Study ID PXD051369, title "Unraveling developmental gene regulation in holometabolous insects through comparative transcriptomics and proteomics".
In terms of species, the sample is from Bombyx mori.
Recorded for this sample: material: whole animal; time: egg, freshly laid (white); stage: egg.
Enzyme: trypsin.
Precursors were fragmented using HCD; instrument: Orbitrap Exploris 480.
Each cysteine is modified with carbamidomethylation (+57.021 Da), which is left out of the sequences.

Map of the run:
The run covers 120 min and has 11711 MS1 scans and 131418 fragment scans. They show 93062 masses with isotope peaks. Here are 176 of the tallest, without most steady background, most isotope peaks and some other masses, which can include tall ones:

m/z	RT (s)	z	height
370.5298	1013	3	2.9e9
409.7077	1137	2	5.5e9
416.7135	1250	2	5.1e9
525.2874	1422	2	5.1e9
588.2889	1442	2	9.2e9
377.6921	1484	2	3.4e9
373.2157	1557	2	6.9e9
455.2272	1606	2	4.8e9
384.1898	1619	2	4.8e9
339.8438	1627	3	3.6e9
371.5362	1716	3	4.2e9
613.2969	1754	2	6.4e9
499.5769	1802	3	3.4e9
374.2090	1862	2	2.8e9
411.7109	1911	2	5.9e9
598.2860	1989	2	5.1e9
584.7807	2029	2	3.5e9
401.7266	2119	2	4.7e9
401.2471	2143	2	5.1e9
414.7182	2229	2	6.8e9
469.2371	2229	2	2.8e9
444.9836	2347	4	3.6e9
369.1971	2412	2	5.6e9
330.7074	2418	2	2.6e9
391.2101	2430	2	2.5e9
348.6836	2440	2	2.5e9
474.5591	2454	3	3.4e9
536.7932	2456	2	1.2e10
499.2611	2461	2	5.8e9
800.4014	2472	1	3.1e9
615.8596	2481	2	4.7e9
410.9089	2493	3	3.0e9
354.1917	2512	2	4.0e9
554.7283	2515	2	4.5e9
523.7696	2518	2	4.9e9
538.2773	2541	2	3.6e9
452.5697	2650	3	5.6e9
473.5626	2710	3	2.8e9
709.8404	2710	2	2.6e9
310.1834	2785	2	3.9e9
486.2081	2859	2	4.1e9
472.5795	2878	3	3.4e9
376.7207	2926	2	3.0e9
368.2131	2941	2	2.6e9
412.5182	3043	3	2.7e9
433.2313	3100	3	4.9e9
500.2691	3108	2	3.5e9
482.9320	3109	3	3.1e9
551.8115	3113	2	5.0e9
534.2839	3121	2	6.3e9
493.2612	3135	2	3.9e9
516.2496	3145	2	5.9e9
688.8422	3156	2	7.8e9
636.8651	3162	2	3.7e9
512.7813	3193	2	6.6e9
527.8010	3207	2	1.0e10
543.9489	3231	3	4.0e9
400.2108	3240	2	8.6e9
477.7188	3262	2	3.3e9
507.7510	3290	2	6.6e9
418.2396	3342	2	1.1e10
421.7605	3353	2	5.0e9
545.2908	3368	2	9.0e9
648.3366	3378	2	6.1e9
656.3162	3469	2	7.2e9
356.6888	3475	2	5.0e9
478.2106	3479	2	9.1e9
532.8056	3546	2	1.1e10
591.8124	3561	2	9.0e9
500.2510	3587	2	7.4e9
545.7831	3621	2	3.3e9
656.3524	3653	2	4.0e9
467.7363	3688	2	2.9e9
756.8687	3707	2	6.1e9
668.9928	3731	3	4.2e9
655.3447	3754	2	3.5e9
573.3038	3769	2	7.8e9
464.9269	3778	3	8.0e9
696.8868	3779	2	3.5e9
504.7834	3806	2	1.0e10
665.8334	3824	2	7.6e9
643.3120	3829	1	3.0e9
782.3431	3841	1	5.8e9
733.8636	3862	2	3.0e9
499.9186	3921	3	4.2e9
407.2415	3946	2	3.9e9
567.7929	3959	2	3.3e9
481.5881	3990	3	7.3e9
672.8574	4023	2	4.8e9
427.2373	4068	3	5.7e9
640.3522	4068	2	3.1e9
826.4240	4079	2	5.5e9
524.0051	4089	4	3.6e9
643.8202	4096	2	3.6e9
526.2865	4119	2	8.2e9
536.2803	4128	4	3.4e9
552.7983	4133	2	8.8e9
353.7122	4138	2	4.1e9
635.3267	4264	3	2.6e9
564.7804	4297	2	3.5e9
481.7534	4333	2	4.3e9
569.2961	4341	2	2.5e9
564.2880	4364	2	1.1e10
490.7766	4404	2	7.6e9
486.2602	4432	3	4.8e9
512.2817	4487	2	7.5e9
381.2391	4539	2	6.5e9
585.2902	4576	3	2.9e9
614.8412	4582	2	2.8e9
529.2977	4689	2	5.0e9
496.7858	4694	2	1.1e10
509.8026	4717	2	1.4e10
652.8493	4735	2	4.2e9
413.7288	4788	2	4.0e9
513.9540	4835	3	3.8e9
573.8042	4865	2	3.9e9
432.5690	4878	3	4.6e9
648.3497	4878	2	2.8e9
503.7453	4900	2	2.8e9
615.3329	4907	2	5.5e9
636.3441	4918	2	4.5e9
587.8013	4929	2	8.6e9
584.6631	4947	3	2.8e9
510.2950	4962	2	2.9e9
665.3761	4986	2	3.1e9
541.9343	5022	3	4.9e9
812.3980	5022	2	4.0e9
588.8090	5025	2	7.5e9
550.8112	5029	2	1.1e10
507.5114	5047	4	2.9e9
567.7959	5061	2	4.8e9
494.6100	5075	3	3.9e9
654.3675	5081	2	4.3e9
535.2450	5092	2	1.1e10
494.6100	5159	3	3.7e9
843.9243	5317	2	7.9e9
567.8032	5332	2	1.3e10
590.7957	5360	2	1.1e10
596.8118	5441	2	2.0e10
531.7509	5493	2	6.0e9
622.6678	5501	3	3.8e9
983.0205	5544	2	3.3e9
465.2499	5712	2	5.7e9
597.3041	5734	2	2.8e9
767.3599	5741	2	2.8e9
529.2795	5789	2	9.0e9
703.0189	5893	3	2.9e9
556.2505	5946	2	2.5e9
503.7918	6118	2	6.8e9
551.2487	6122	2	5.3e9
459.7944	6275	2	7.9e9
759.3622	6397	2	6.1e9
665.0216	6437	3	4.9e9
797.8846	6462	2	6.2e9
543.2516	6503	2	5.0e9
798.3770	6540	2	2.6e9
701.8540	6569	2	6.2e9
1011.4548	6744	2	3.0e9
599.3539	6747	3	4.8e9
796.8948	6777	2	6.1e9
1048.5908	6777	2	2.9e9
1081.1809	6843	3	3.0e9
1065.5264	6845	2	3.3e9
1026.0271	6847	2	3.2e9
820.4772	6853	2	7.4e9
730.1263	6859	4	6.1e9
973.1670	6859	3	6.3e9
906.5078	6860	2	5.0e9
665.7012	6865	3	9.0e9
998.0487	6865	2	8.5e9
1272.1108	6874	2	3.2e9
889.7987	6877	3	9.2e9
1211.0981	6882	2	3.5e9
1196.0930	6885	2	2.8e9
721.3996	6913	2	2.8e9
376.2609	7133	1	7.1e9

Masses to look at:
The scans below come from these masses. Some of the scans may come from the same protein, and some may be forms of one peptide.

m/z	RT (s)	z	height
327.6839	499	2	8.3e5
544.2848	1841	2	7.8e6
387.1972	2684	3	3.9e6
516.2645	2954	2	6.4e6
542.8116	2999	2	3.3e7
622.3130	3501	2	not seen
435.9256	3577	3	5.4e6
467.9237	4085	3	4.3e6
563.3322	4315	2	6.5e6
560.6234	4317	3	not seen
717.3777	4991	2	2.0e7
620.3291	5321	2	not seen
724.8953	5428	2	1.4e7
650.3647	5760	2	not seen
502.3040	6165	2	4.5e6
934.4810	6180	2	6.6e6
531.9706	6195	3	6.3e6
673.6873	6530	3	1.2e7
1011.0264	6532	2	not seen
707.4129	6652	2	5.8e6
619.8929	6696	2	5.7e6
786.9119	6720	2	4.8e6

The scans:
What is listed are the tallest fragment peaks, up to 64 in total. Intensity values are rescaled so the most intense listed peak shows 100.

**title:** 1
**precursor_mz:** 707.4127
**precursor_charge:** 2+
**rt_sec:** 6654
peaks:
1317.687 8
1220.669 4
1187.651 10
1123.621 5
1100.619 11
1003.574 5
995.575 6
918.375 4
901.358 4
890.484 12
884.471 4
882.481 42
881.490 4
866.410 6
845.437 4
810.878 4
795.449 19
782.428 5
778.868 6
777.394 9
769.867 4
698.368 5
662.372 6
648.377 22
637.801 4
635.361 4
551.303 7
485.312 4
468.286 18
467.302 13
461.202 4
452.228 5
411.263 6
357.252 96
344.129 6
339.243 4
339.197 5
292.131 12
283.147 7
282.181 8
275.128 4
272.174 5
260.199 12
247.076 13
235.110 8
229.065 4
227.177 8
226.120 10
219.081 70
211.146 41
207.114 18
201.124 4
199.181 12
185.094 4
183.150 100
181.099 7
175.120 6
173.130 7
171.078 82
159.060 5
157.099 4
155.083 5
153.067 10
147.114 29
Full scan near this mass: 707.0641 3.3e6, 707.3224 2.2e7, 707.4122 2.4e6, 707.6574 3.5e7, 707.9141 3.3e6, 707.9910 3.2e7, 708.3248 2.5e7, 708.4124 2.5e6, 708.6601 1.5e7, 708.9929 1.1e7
Match: ILSPLLDNYLPR
Confidence: 90%
Peak labels: 175.12 y1 | 199.18 a2 | 227.18 b2 | 272.17 y2 | 411.26 b4 | 662.37 y5 | 777.39 y6 | 890.48 y7 | 1003.57 y8 | 1100.62 y9 | 1187.65 y10

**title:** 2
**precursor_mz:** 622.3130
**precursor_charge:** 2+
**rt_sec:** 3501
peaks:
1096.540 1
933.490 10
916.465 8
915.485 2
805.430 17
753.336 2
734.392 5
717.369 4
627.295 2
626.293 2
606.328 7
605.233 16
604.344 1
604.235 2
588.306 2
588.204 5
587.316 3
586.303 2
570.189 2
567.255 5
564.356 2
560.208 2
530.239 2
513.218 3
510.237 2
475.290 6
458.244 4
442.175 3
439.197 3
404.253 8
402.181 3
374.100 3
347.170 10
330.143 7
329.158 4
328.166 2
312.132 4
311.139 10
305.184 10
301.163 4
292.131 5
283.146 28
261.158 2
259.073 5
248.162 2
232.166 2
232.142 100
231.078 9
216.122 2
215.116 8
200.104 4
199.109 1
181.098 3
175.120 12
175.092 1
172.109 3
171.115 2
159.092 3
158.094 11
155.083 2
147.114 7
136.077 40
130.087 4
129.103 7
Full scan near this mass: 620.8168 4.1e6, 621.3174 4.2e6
Match: FYQAQMAVGTK
Confidence: 99%
Peak labels: 129.10 y1-H2O | 130.09 y1-NH3 | 136.08 Imm-Y | 147.11 y1 | 248.16 y2 | 283.15 a2 | 305.18 y3 | 311.14 b2 | 328.17 internal QAQ | 402.18 internal AQMA | 404.25 y4 | 439.20 b3 | 458.24 y9-H2O++ | 475.29 y5 | 510.24 b4 | 606.33 y6 | 717.37 y7-NH3 | 734.39 y7 | 805.43 y8 | 915.49 y9-H2O | 916.47 y9-NH3 | 933.49 y9

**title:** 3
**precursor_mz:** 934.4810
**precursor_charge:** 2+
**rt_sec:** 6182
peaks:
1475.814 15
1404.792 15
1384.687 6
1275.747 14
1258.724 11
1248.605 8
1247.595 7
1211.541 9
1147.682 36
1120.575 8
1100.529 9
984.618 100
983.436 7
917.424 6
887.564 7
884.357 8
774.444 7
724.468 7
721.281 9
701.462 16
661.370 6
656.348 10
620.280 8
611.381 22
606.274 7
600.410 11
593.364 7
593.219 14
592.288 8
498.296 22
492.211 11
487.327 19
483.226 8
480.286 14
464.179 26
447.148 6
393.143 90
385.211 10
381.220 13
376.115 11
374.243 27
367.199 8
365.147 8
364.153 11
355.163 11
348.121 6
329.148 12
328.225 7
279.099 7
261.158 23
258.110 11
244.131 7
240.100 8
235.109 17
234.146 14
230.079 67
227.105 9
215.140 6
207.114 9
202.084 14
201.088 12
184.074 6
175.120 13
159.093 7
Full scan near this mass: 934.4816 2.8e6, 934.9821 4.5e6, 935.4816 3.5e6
Match: NDYAEQYPSVTLILNK
Confidence: 99%
Peak labels: 201.09 internal AE | 202.08 a2 | 207.11 internal YA-CO | 215.14 internal TL | 230.08 b2 | 235.11 internal YA | 240.10 internal EQ-H2O | 244.13 y2-NH3 | 258.11 internal EQ | 261.16 y2 | 279.10 internal DY | 328.23 internal TLI | 329.15 internal AEQ | 364.15 internal YAE | 365.15 a3 | 374.24 y3 | 376.12 b3-NH3 | 385.21 internal PSVT | 393.14 b3 | 447.15 b4-NH3 | 464.18 b4 | 487.33 y4 | 492.21 internal YAEQ | 498.30 internal PSVTL | 593.22 b5 | 600.41 y5 | 611.38 internal PSVTLI | 701.46 y6 | 721.28 b6 | 884.36 b7 | 887.56 y8 | 984.62 y9 | 1147.68 y10 | 1258.72 y11-NH3 | 1275.75 y11 | 1404.79 y12 | 1475.81 y13

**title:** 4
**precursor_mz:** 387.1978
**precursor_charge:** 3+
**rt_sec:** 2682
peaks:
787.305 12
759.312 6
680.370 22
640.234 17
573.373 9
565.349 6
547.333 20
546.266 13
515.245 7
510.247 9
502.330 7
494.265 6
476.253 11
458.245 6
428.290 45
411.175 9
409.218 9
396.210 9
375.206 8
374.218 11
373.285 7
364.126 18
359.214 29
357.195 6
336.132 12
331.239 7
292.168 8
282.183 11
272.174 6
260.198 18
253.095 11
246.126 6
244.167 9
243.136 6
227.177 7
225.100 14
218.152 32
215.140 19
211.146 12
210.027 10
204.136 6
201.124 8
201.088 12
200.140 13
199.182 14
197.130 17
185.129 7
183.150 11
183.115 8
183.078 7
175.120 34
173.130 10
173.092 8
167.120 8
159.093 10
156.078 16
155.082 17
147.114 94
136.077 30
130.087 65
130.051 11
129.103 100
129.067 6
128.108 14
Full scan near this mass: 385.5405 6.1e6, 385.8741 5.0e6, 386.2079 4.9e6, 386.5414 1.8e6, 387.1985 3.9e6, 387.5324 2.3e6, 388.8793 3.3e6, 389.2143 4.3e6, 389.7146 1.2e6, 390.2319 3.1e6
Match: INDHSDAFIK
Confidence: 98%
Peak labels: 129.10 y1-H2O | 130.09 y1-NH3 | 147.11 y1 | 200.14 a2 | 204.14 y3++ | 260.20 y2 | 409.22 y7++ | 515.25 y9-NH3++ | 680.37 y6

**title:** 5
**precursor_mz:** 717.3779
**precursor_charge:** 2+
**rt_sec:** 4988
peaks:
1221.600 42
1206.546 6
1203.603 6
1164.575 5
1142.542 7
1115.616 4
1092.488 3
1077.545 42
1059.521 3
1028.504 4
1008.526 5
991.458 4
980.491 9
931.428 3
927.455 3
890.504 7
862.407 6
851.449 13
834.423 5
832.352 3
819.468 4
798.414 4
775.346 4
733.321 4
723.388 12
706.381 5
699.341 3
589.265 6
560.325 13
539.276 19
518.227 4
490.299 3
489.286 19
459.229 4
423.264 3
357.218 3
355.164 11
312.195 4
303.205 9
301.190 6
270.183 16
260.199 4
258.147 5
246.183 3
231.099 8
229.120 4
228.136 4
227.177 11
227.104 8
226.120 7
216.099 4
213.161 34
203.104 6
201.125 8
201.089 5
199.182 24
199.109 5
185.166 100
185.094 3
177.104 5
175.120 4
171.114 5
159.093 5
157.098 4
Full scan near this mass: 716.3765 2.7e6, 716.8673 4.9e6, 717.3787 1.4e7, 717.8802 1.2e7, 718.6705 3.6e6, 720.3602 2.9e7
Match: VIGSPEQYAWGVK
Confidence: 75%
Peak labels: 157.10 internal GV | 159.09 Imm-W | 171.11 internal IG | 185.09 internal SP | 185.17 a2 | 199.11 internal PE-CO | 213.16 b2 | 227.10 internal PE | 246.18 y2 | 258.15 internal IGS | 270.18 b3 | 303.21 y3 | 355.16 internal PEQ | 357.22 b4 | 489.29 y4 | 518.23 internal PEQY | 539.28 y9++ | 560.33 y5 | 589.27 internal PEQYA | 723.39 y6 | 775.35 internal PEQYAW | 834.42 y7-NH3 | 851.45 y7 | 980.49 y8 | 1077.55 y9 | 1164.58 y10 | 1221.60 y11

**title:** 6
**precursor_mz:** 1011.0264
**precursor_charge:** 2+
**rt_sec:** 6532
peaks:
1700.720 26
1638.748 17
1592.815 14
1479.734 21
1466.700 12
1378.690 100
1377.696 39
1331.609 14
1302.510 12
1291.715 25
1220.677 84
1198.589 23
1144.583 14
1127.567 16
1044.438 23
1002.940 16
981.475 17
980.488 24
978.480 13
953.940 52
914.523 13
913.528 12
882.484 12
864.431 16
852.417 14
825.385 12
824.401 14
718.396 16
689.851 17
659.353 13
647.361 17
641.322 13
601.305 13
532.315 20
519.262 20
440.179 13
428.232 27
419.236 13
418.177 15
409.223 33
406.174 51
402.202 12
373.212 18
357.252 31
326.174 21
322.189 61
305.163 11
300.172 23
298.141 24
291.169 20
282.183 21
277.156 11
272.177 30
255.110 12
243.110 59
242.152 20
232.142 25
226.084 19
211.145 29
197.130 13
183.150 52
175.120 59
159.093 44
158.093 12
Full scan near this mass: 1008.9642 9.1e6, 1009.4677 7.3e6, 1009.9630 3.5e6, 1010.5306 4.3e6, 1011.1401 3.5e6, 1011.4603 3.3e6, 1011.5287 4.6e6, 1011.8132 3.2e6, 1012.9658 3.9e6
Match: WLQLTPHDDLIYTTFR at M+2
Confidence: 65%
Peak labels: 158.09 y1-NH3 | 159.09 Imm-W | 175.12 y1 | 272.18 a2 | 300.17 b2 | 305.16 y2-NH3 | 322.19 y2 | 428.23 b3 | 601.31 b10-H2O++ | 913.53 y7 | 914.52 y7 isotope | 1377.70 y11 | 1378.69 y11 isotope

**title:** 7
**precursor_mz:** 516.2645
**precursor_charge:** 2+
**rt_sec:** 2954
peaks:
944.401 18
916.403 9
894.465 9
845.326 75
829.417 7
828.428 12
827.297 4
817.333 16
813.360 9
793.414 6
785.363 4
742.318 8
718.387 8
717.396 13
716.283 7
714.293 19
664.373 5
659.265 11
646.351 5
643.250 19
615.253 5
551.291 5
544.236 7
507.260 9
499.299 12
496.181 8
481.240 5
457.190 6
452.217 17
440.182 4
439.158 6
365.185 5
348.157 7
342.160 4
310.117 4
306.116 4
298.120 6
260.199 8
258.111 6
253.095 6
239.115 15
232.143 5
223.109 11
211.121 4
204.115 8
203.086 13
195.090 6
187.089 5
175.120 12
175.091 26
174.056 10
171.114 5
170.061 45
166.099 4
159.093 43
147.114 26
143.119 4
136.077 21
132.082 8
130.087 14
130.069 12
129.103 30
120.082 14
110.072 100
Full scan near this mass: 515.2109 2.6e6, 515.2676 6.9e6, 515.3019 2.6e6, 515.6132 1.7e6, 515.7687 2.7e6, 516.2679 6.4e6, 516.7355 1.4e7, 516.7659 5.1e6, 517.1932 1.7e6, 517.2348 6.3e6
Match: WQAEQELK
Confidence: 50%
Peak labels: 129.10 y1-H2O | 130.09 y1-NH3 | 147.11 y1 | 159.09 Imm-W | 260.20 y2 | 298.12 b2-NH3 | 507.26 p-H2O++ | 646.35 y5

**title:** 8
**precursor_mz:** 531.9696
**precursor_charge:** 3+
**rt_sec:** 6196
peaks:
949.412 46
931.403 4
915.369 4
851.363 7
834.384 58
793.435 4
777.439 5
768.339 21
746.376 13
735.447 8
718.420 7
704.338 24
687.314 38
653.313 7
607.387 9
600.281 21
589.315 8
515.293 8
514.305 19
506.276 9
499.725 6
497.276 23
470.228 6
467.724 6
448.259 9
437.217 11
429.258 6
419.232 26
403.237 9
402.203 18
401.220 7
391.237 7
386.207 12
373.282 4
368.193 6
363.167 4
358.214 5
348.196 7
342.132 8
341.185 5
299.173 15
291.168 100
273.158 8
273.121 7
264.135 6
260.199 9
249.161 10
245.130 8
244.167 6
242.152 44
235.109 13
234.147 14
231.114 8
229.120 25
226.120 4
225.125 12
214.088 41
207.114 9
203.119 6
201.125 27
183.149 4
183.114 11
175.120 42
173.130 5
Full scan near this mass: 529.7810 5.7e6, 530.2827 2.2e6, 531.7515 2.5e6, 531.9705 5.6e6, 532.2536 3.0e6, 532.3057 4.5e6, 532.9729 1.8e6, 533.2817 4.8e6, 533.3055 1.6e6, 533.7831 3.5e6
Match: YLKPDEIQSFLLK
Confidence: 90%
Peak labels: 249.16 a2 | 260.20 y2 | 373.28 y3 | 607.39 y5 | 718.42 y6-NH3 | 735.45 y6 | 746.38 b6
Probable co-eluting peptide: IDFSYFDR, charge 2, m/z 531.75; its peaks: 175.12 y1 | 229.12 b2 | 437.22 y3 | 600.28 y4 | 687.31 y5 | 834.38 y6 | 949.41 y7

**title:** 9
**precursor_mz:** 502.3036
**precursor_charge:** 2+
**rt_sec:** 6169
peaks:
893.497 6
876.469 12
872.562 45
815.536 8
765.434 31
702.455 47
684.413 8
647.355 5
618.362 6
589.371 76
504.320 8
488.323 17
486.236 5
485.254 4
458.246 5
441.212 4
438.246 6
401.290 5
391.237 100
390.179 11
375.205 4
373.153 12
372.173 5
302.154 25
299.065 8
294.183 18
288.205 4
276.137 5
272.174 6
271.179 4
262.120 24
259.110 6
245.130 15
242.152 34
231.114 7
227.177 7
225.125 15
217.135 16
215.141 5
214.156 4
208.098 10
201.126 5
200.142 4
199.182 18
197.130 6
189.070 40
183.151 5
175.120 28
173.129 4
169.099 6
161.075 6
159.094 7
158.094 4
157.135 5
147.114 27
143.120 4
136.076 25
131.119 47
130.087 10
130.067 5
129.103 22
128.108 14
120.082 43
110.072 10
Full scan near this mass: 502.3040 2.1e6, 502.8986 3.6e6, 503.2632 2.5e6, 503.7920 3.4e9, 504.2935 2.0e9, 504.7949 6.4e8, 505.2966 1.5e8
Match: MGLITSLIR
Confidence: 99%
Peak labels: 158.09 y1-NH3 | 161.08 a2 | 175.12 y1 | 189.07 b2 | 271.18 y2-NH3 | 288.21 y2 | 302.15 b3 | 401.29 y3 | 488.32 y4 | 589.37 y5 | 702.46 y6 | 815.54 y7 | 872.56 y8

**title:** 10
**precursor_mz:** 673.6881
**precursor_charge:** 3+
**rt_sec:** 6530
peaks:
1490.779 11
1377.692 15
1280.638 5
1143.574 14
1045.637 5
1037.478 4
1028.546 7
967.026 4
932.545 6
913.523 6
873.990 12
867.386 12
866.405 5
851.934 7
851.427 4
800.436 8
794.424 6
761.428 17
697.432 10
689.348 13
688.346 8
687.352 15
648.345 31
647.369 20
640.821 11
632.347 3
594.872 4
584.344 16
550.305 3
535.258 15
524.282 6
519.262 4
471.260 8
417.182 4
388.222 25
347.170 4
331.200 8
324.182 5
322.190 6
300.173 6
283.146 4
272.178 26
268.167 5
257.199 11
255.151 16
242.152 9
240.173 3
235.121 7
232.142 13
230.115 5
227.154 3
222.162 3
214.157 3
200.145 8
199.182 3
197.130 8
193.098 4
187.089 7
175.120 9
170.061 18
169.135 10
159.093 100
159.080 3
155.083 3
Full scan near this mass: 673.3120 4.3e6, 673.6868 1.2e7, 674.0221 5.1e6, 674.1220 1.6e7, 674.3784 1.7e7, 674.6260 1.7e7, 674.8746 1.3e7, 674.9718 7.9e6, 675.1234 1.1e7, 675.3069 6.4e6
Match: WLQLTPHDDLIYTTFR
Confidence: 99%
Peak labels: 159.09 Imm-W | 175.12 y1 | 272.18 a2 | 300.17 b2 | 322.19 y2 | 524.28 y4 | 640.82 y10++ | 687.35 y5 | 689.35 y11++ | 800.44 y6 | 851.93 y14-NH3++ | 913.52 y7 | 1028.55 y8 | 1143.57 y9 | 1280.64 y10 | 1377.69 y11
Probable co-eluting peptide: KKPVALLMHGLLGSADDWLLM(+15.99)GPSK, charge 4, m/z 674.12; its peaks: 257.20 b2 | 331.20 y3 | 388.22 y4 | 535.26 y5 | 648.35 y6 | 761.43 y7

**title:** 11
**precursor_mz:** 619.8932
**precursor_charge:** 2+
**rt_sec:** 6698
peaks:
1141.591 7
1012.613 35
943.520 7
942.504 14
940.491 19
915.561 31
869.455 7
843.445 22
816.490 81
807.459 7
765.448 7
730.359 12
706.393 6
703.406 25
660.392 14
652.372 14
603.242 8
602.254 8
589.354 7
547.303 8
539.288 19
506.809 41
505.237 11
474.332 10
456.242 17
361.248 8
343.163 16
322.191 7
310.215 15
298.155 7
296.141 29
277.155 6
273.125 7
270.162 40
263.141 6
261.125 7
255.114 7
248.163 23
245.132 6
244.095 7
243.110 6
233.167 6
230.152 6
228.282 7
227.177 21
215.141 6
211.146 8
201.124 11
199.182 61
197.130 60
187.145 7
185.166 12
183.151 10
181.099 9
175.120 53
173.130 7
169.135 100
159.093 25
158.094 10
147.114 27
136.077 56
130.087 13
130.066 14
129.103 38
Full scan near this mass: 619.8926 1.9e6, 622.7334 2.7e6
Match: LLPVINDLITK
Confidence: 99%
Peak labels: 129.10 y1-H2O | 130.09 y1-NH3 | 147.11 y1 | 199.18 a2 | 227.18 b2 | 230.15 y2-H2O | 248.16 y2 | 310.22 internal LPV | 343.16 internal IND | 361.25 y3 | 474.33 y4 | 506.81 y9++ | 539.29 internal PVIND | 589.35 y5 | 652.37 internal PVINDL | 703.41 y6 | 765.45 b7 | 816.49 y7 | 915.56 y8 | 1012.61 y9

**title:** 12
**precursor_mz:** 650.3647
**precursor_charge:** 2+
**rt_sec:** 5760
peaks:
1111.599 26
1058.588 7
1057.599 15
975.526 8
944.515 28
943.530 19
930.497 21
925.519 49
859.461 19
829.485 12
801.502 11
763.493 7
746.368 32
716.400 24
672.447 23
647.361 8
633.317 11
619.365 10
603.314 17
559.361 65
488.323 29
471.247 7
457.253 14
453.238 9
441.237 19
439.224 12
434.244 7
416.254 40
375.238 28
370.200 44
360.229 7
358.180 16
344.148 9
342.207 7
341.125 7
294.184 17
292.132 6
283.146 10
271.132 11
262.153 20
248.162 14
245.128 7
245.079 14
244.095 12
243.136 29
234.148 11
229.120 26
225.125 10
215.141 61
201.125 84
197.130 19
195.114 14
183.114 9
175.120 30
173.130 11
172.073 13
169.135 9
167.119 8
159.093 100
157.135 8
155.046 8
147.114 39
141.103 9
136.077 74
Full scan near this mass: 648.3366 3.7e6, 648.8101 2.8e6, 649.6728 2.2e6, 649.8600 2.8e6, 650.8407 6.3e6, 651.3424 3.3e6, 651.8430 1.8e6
Match: EIIDILNENVK
Confidence: 99%
Peak labels: 147.11 y1 | 215.14 a2 | 225.13 b2-H2O | 243.14 b2 | 360.23 y3 | 453.24 b4-H2O | 471.25 b4 | 603.31 y5 | 716.40 y6 | 829.49 y7 | 944.52 y8 | 1057.60 y9

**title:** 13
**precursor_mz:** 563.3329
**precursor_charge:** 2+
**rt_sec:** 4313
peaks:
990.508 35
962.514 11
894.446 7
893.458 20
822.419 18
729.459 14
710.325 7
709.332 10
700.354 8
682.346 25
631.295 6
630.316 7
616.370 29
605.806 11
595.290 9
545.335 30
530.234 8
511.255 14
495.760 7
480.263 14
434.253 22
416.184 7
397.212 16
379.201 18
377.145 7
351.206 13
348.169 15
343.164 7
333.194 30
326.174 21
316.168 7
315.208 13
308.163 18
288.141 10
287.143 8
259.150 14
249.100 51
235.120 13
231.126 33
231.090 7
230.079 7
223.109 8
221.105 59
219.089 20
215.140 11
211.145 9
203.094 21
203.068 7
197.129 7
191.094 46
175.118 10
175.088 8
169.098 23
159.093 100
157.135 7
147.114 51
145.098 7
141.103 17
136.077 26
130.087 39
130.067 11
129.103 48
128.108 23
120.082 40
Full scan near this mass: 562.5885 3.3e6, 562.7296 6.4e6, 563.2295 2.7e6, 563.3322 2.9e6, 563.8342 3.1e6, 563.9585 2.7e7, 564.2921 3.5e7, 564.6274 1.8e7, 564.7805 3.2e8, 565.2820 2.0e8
Match: LPADIIDQIK
Confidence: 65%
Peak labels: 129.10 y1-H2O | 130.09 y1-NH3 | 147.11 y1 | 211.15 b2 | 379.20 b4-H2O | 397.21 b4 | 616.37 y5 | 729.46 y6
Probable co-eluting peptide: HPALNDFWK, charge 2, m/z 564.29; its peaks: 235.12 b2 | 333.19 y2 | 480.26 y3 | 595.29 y4 | 709.33 y5 | 822.42 y6 | 893.46 y7 | 990.51 y8

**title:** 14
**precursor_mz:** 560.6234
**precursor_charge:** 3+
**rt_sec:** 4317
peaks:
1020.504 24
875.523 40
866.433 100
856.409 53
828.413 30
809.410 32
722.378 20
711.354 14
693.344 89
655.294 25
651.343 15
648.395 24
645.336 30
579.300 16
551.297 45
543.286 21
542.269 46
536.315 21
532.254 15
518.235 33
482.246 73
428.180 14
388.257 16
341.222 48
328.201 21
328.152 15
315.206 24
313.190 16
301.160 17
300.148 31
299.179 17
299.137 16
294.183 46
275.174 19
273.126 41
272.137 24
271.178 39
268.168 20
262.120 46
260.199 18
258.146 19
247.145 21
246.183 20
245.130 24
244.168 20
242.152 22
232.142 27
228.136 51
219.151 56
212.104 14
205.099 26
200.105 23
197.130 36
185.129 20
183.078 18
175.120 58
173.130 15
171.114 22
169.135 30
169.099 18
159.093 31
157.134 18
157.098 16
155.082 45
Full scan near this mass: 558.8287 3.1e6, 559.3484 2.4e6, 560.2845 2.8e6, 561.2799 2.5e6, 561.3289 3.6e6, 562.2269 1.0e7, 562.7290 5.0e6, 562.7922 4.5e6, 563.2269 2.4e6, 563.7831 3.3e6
Match: no confident match

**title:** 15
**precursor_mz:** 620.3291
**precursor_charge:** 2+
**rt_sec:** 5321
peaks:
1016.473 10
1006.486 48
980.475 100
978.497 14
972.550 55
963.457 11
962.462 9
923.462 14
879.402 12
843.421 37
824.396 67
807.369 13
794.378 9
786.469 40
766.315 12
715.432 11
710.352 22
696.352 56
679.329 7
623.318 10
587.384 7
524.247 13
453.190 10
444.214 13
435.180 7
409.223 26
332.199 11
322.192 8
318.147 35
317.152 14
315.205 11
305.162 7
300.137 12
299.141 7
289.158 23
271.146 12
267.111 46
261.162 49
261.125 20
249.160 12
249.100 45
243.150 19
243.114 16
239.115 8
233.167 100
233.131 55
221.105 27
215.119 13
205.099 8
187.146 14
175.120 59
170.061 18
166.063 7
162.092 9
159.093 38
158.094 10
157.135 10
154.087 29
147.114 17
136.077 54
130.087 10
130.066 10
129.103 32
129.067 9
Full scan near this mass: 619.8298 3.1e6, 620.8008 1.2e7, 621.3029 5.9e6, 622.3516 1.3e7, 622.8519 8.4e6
Match: EHWAQWLIR at M+1
Confidence: 98%
Peak labels: 158.09 y1-NH3 | 159.09 Imm-W | 175.12 y1 | 239.12 a2 | 249.10 b2-H2O | 267.11 b2 | 435.18 b3-H2O | 453.19 b3 | 715.43 y5 | 786.47 y6 | 972.55 y7

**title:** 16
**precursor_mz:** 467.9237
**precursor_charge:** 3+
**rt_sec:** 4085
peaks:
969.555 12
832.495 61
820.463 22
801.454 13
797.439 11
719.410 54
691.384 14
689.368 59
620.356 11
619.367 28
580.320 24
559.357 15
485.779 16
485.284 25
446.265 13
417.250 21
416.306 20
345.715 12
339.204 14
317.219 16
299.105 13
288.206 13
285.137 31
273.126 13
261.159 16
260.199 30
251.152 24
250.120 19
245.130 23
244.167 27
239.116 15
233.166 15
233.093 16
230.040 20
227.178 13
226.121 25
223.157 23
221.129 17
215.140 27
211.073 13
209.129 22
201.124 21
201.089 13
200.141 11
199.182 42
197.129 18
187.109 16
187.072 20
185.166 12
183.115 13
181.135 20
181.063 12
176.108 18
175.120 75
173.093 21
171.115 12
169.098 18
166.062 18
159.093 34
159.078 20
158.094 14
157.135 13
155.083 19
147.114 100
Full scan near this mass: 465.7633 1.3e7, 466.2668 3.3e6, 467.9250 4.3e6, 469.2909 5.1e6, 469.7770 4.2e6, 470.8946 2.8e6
Match: ADVFHLSTDKLR
Confidence: 99%
Peak labels: 158.09 y1-NH3 | 159.08 a2 | 175.12 y1 | 187.07 b2 | 200.14 y3-NH3++ | 288.21 y2 | 416.31 y3 | 485.28 y8++ | 719.41 y6 | 832.50 y7 | 969.56 y8

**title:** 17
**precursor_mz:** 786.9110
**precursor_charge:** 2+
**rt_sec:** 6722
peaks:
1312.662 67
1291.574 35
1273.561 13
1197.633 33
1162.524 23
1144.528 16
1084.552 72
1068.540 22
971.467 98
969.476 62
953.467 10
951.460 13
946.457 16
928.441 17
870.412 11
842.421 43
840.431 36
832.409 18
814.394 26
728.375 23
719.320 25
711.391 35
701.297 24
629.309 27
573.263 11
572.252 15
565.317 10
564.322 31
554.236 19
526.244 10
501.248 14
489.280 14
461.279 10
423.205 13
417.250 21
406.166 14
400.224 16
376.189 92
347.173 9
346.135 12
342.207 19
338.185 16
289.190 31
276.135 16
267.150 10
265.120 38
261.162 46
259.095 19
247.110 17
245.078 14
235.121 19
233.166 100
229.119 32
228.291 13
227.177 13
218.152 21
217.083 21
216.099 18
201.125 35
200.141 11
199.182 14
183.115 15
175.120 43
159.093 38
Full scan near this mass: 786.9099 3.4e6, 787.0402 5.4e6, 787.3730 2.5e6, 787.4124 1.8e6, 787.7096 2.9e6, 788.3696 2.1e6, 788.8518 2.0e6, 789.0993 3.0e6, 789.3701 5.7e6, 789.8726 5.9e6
Match: FLDLLENVQYYR
Confidence: 99%
Peak labels: 175.12 y1 | 199.18 internal LL-CO | 201.13 internal LD-CO | 227.18 internal LL | 229.12 internal LD | 233.17 a2 | 261.16 b2 | 338.19 y2 | 342.21 internal LDL | 376.19 b3 | 501.25 y3 | 629.31 y4 | 728.38 y5 | 842.42 y6 | 971.47 y7 | 1084.55 y8 | 1197.63 y9 | 1312.66 y10
Probable co-eluting peptide: EYAAHFLNTDEVEEFFQAAK, charge 3, m/z 787.04; its peaks: 218.15 y2 | 289.19 y3 | 417.25 y4 | 572.25 b5 | 711.39 y6 | 719.32 b6 | 832.41 b7 | 840.43 y7 | 969.48 y8 | 1068.54 y9 | 1162.52 b10 | 1291.57 b11

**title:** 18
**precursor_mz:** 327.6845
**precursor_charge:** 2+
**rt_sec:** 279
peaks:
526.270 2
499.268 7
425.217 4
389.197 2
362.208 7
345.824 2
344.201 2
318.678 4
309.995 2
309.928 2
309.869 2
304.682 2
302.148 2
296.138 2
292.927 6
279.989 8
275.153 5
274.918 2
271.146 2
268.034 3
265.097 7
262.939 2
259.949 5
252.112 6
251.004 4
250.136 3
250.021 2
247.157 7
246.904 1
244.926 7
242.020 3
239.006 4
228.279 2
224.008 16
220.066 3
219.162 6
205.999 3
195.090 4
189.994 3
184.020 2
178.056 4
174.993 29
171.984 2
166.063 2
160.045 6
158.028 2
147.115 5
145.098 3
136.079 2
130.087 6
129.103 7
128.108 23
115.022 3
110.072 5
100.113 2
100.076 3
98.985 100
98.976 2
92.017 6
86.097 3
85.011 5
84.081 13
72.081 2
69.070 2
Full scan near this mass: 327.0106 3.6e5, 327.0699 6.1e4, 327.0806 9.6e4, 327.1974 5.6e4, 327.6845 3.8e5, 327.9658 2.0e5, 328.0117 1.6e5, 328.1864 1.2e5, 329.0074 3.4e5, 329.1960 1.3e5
Match: none found

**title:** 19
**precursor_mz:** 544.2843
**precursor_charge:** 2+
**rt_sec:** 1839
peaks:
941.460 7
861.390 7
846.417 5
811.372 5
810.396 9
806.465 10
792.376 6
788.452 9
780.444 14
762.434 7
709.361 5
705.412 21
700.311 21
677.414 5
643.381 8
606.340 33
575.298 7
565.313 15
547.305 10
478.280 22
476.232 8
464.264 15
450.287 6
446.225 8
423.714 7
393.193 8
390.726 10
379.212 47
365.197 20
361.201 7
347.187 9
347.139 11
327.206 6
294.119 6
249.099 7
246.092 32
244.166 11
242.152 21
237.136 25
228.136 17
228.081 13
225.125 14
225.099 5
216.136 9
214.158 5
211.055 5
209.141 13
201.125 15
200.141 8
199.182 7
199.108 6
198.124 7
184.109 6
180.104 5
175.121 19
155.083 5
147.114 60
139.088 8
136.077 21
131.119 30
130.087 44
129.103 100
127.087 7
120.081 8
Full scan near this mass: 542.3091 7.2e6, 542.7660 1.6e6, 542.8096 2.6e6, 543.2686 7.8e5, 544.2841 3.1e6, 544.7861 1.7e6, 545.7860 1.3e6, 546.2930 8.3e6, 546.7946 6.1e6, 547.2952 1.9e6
Match: AGLHVNFSDK
Confidence: 65%
Peak labels: 120.08 Imm-F | 129.10 y1-H2O | 130.09 y1-NH3 | 147.11 y1 | 214.16 a3 | 242.15 b3 | 361.20 b4-H2O | 379.21 b4 | 423.71 y7++ | 450.29 a5 | 464.26 internal LHVN | 478.28 b5 | 575.30 b6-NH3 | 709.36 y6 | 846.42 y7 | 941.46 b9

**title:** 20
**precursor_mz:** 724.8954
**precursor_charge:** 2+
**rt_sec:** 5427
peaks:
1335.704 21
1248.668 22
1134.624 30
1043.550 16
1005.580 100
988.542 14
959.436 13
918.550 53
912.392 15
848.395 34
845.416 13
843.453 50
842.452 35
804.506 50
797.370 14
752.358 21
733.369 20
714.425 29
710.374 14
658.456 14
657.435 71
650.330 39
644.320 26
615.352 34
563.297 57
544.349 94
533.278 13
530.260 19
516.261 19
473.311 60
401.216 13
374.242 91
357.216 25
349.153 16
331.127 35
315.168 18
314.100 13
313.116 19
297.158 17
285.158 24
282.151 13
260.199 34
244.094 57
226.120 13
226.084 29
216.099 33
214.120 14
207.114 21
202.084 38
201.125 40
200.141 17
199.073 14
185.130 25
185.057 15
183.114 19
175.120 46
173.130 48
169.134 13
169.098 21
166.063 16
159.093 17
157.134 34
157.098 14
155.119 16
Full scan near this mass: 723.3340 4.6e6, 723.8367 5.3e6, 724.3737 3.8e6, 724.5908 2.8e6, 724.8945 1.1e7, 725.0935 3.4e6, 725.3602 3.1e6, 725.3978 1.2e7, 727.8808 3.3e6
Match: LSNESNFLAVNLK
Confidence: 99%
Peak labels: 173.13 a2 | 183.11 b2-H2O | 201.13 b2 | 202.08 internal SN | 214.12 internal VN | 216.10 internal NE-CO | 226.08 internal NE-H2O | 244.09 internal NE | 260.20 y2 | 285.16 internal AVN | 297.16 b3-H2O | 313.12 internal SNE-H2O | 315.17 b3 | 331.13 internal SNE | 349.15 internal SNF | 357.22 y3-NH3 | 374.24 y3 | 473.31 y4 | 544.35 y5 | 657.44 y6 | 804.51 y7 | 918.55 y8 | 1005.58 y9 | 1134.62 y10 | 1248.67 y11 | 1335.70 y12
Probable co-eluting peptide: AIVM(+15.99)AHAPDHVEFSVSFQDM(+15.99)SPQYR, charge 4, m/z 724.34; its peaks: 175.12 y1 | 185.13 b2 | 563.30 y4 | 650.33 y5 | 710.37 b7 | 797.37 y6 | 912.39 y7

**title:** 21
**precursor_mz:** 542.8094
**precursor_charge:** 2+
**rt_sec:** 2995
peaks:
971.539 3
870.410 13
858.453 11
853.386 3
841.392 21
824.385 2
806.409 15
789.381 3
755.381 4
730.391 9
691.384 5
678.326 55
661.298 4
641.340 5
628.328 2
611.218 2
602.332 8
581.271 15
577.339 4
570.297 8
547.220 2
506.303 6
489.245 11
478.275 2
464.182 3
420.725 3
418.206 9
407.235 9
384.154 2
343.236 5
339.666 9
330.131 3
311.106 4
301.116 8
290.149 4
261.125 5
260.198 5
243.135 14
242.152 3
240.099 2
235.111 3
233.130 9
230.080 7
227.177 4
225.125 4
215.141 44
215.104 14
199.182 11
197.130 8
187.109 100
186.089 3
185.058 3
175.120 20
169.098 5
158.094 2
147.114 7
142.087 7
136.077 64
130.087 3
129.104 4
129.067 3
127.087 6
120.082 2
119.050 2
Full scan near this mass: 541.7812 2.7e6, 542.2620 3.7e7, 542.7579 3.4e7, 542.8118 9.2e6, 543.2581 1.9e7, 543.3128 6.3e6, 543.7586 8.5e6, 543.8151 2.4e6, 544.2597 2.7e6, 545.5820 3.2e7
Match: ILQQIAQDR
Confidence: 90%
Peak labels: 158.09 y1-NH3 | 175.12 y1 | 199.18 a2 | 227.18 b2 | 290.15 y2 | 418.21 y3 | 420.73 y7-H2O++ | 489.25 y4 | 602.33 y5 | 730.39 y6 | 858.45 y7 | 971.54 y8
Probable co-eluting peptide: DVDNAYM(+15.99)IK, charge 2, m/z 542.76; its peaks: 147.11 y1 | 215.10 b2 | 260.20 y2 | 330.13 b3 | 407.24 y3 | 570.30 y4 | 641.34 y5 | 755.38 y6 | 870.41 y7

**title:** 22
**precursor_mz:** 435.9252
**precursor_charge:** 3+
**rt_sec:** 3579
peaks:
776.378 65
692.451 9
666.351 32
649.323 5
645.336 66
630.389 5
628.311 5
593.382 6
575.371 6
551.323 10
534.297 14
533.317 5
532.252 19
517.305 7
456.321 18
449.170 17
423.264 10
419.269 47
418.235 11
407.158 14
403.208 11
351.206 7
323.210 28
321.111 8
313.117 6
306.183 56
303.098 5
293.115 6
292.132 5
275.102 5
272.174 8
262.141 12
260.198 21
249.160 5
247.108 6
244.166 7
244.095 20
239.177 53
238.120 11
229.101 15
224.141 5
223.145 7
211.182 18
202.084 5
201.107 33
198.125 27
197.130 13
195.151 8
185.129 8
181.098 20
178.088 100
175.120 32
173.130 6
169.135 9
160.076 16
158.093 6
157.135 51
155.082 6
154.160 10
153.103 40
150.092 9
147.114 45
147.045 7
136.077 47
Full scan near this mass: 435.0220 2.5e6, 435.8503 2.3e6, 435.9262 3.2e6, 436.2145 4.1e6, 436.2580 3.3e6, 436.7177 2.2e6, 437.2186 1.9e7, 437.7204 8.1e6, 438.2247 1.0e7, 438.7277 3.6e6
Match: AIESNVVHPVLK
Confidence: 90%
Peak labels: 147.11 y1 | 157.14 a2 | 185.13 b2 | 260.20 y2 | 456.32 y4 | 593.38 y5 | 692.45 y6

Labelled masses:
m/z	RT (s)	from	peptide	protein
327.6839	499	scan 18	no label	-
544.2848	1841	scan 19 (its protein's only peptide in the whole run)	AGLHVNFSDK (uncertain)	Protein phosphatase 1 regulatory subunit 14B (A0A8R1WKL2), if the peptide is right (rests on one peptide)
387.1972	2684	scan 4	INDHSDAFIK	UBX domain-containing protein 4 (A0A8R2M2T8)
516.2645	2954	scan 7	WQAEQELK (only a guess)	UBX domain-containing protein 4 (A0A8R2M2T8), if the peptide is right
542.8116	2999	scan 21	ILQQIAQDR	UBX domain-containing protein 4 (A0A8R2M2T8)
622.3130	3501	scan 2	FYQAQMAVGTK	Mitochondrial genome maintenance exonuclease 1 (A0A8R1WLC6)
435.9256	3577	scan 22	AIESNVVHPVLK	Mitochondrial genome maintenance exonuclease 1 (A0A8R1WLC6)
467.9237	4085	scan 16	ADVFHLSTDKLR	Mitochondrial genome maintenance exonuclease 1 (A0A8R1WLC6)
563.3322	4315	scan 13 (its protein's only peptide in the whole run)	LPADIIDQIK (uncertain)	Uncharacterized protein (A0A8R2ALH4), if the peptide is right (rests on one peptide)
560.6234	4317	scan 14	no label	-
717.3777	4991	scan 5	VIGSPEQYAWGVK (uncertain)	-
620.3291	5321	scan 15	EHWAQWLIR at M+1	Mitochondrial genome maintenance exonuclease 1 (A0A8R1WLC6)
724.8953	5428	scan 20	LSNESNFLAVNLK	UBX domain-containing protein 4 (A0A8R2M2T8)
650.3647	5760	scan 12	EIIDILNENVK	Uncharacterized protein (A0A8R2M2D5)
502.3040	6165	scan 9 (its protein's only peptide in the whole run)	MGLITSLIR	peptidyl-tRNA hydrolase (A0A8R2AF77) (rests on one peptide)
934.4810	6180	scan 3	NDYAEQYPSVTLILNK	Mitochondrial genome maintenance exonuclease 1 (A0A8R1WLC6)
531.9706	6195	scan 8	YLKPDEIQSFLLK	Uncharacterized protein (A0A8R2M2D5)
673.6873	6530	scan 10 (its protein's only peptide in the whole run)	WLQLTPHDDLIYTTFR	Polysaccharide biosynthesis domain-containing protein (A0A8R2R4C3) (rests on one peptide)
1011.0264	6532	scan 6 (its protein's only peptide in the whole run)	WLQLTPHDDLIYTTFR at M+2 (uncertain)	Polysaccharide biosynthesis domain-containing protein (A0A8R2R4C3), if the peptide is right (rests on one peptide)
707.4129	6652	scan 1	ILSPLLDNYLPR	Uncharacterized protein (A0A8R2M2D5)
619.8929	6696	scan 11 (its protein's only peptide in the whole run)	LLPVINDLITK	Peroxisomal biogenesis factor 3 (Q2F5N6) (rests on one peptide)
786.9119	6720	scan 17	FLDLLENVQYYR	Uncharacterized protein (A0A8R2M2D5)

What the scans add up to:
- Scans 1, 8, 12 and 17: 4 peptides of Uncharacterized protein (A0A8R2M2D5). These scans cover residues 208-219, 258-270, 929-940 and 1053-1063 of its 1157 residues.
- Scans 2, 3, 15, 16 and 22: 5 peptides of Mitochondrial genome maintenance exonuclease 1 (101746665, A0A8R1WLC6). These scans cover residues 164-179, 208-218, 259-270 and 343-363 of its 394 residues.
- Scans 4, 20 and 21: 3 peptides of UBX domain-containing protein 4 (A0A8R2M2T8). These scans cover residues 49-61, 122-131 and 277-285 of its 488 residues. Scan 7 may belong here too.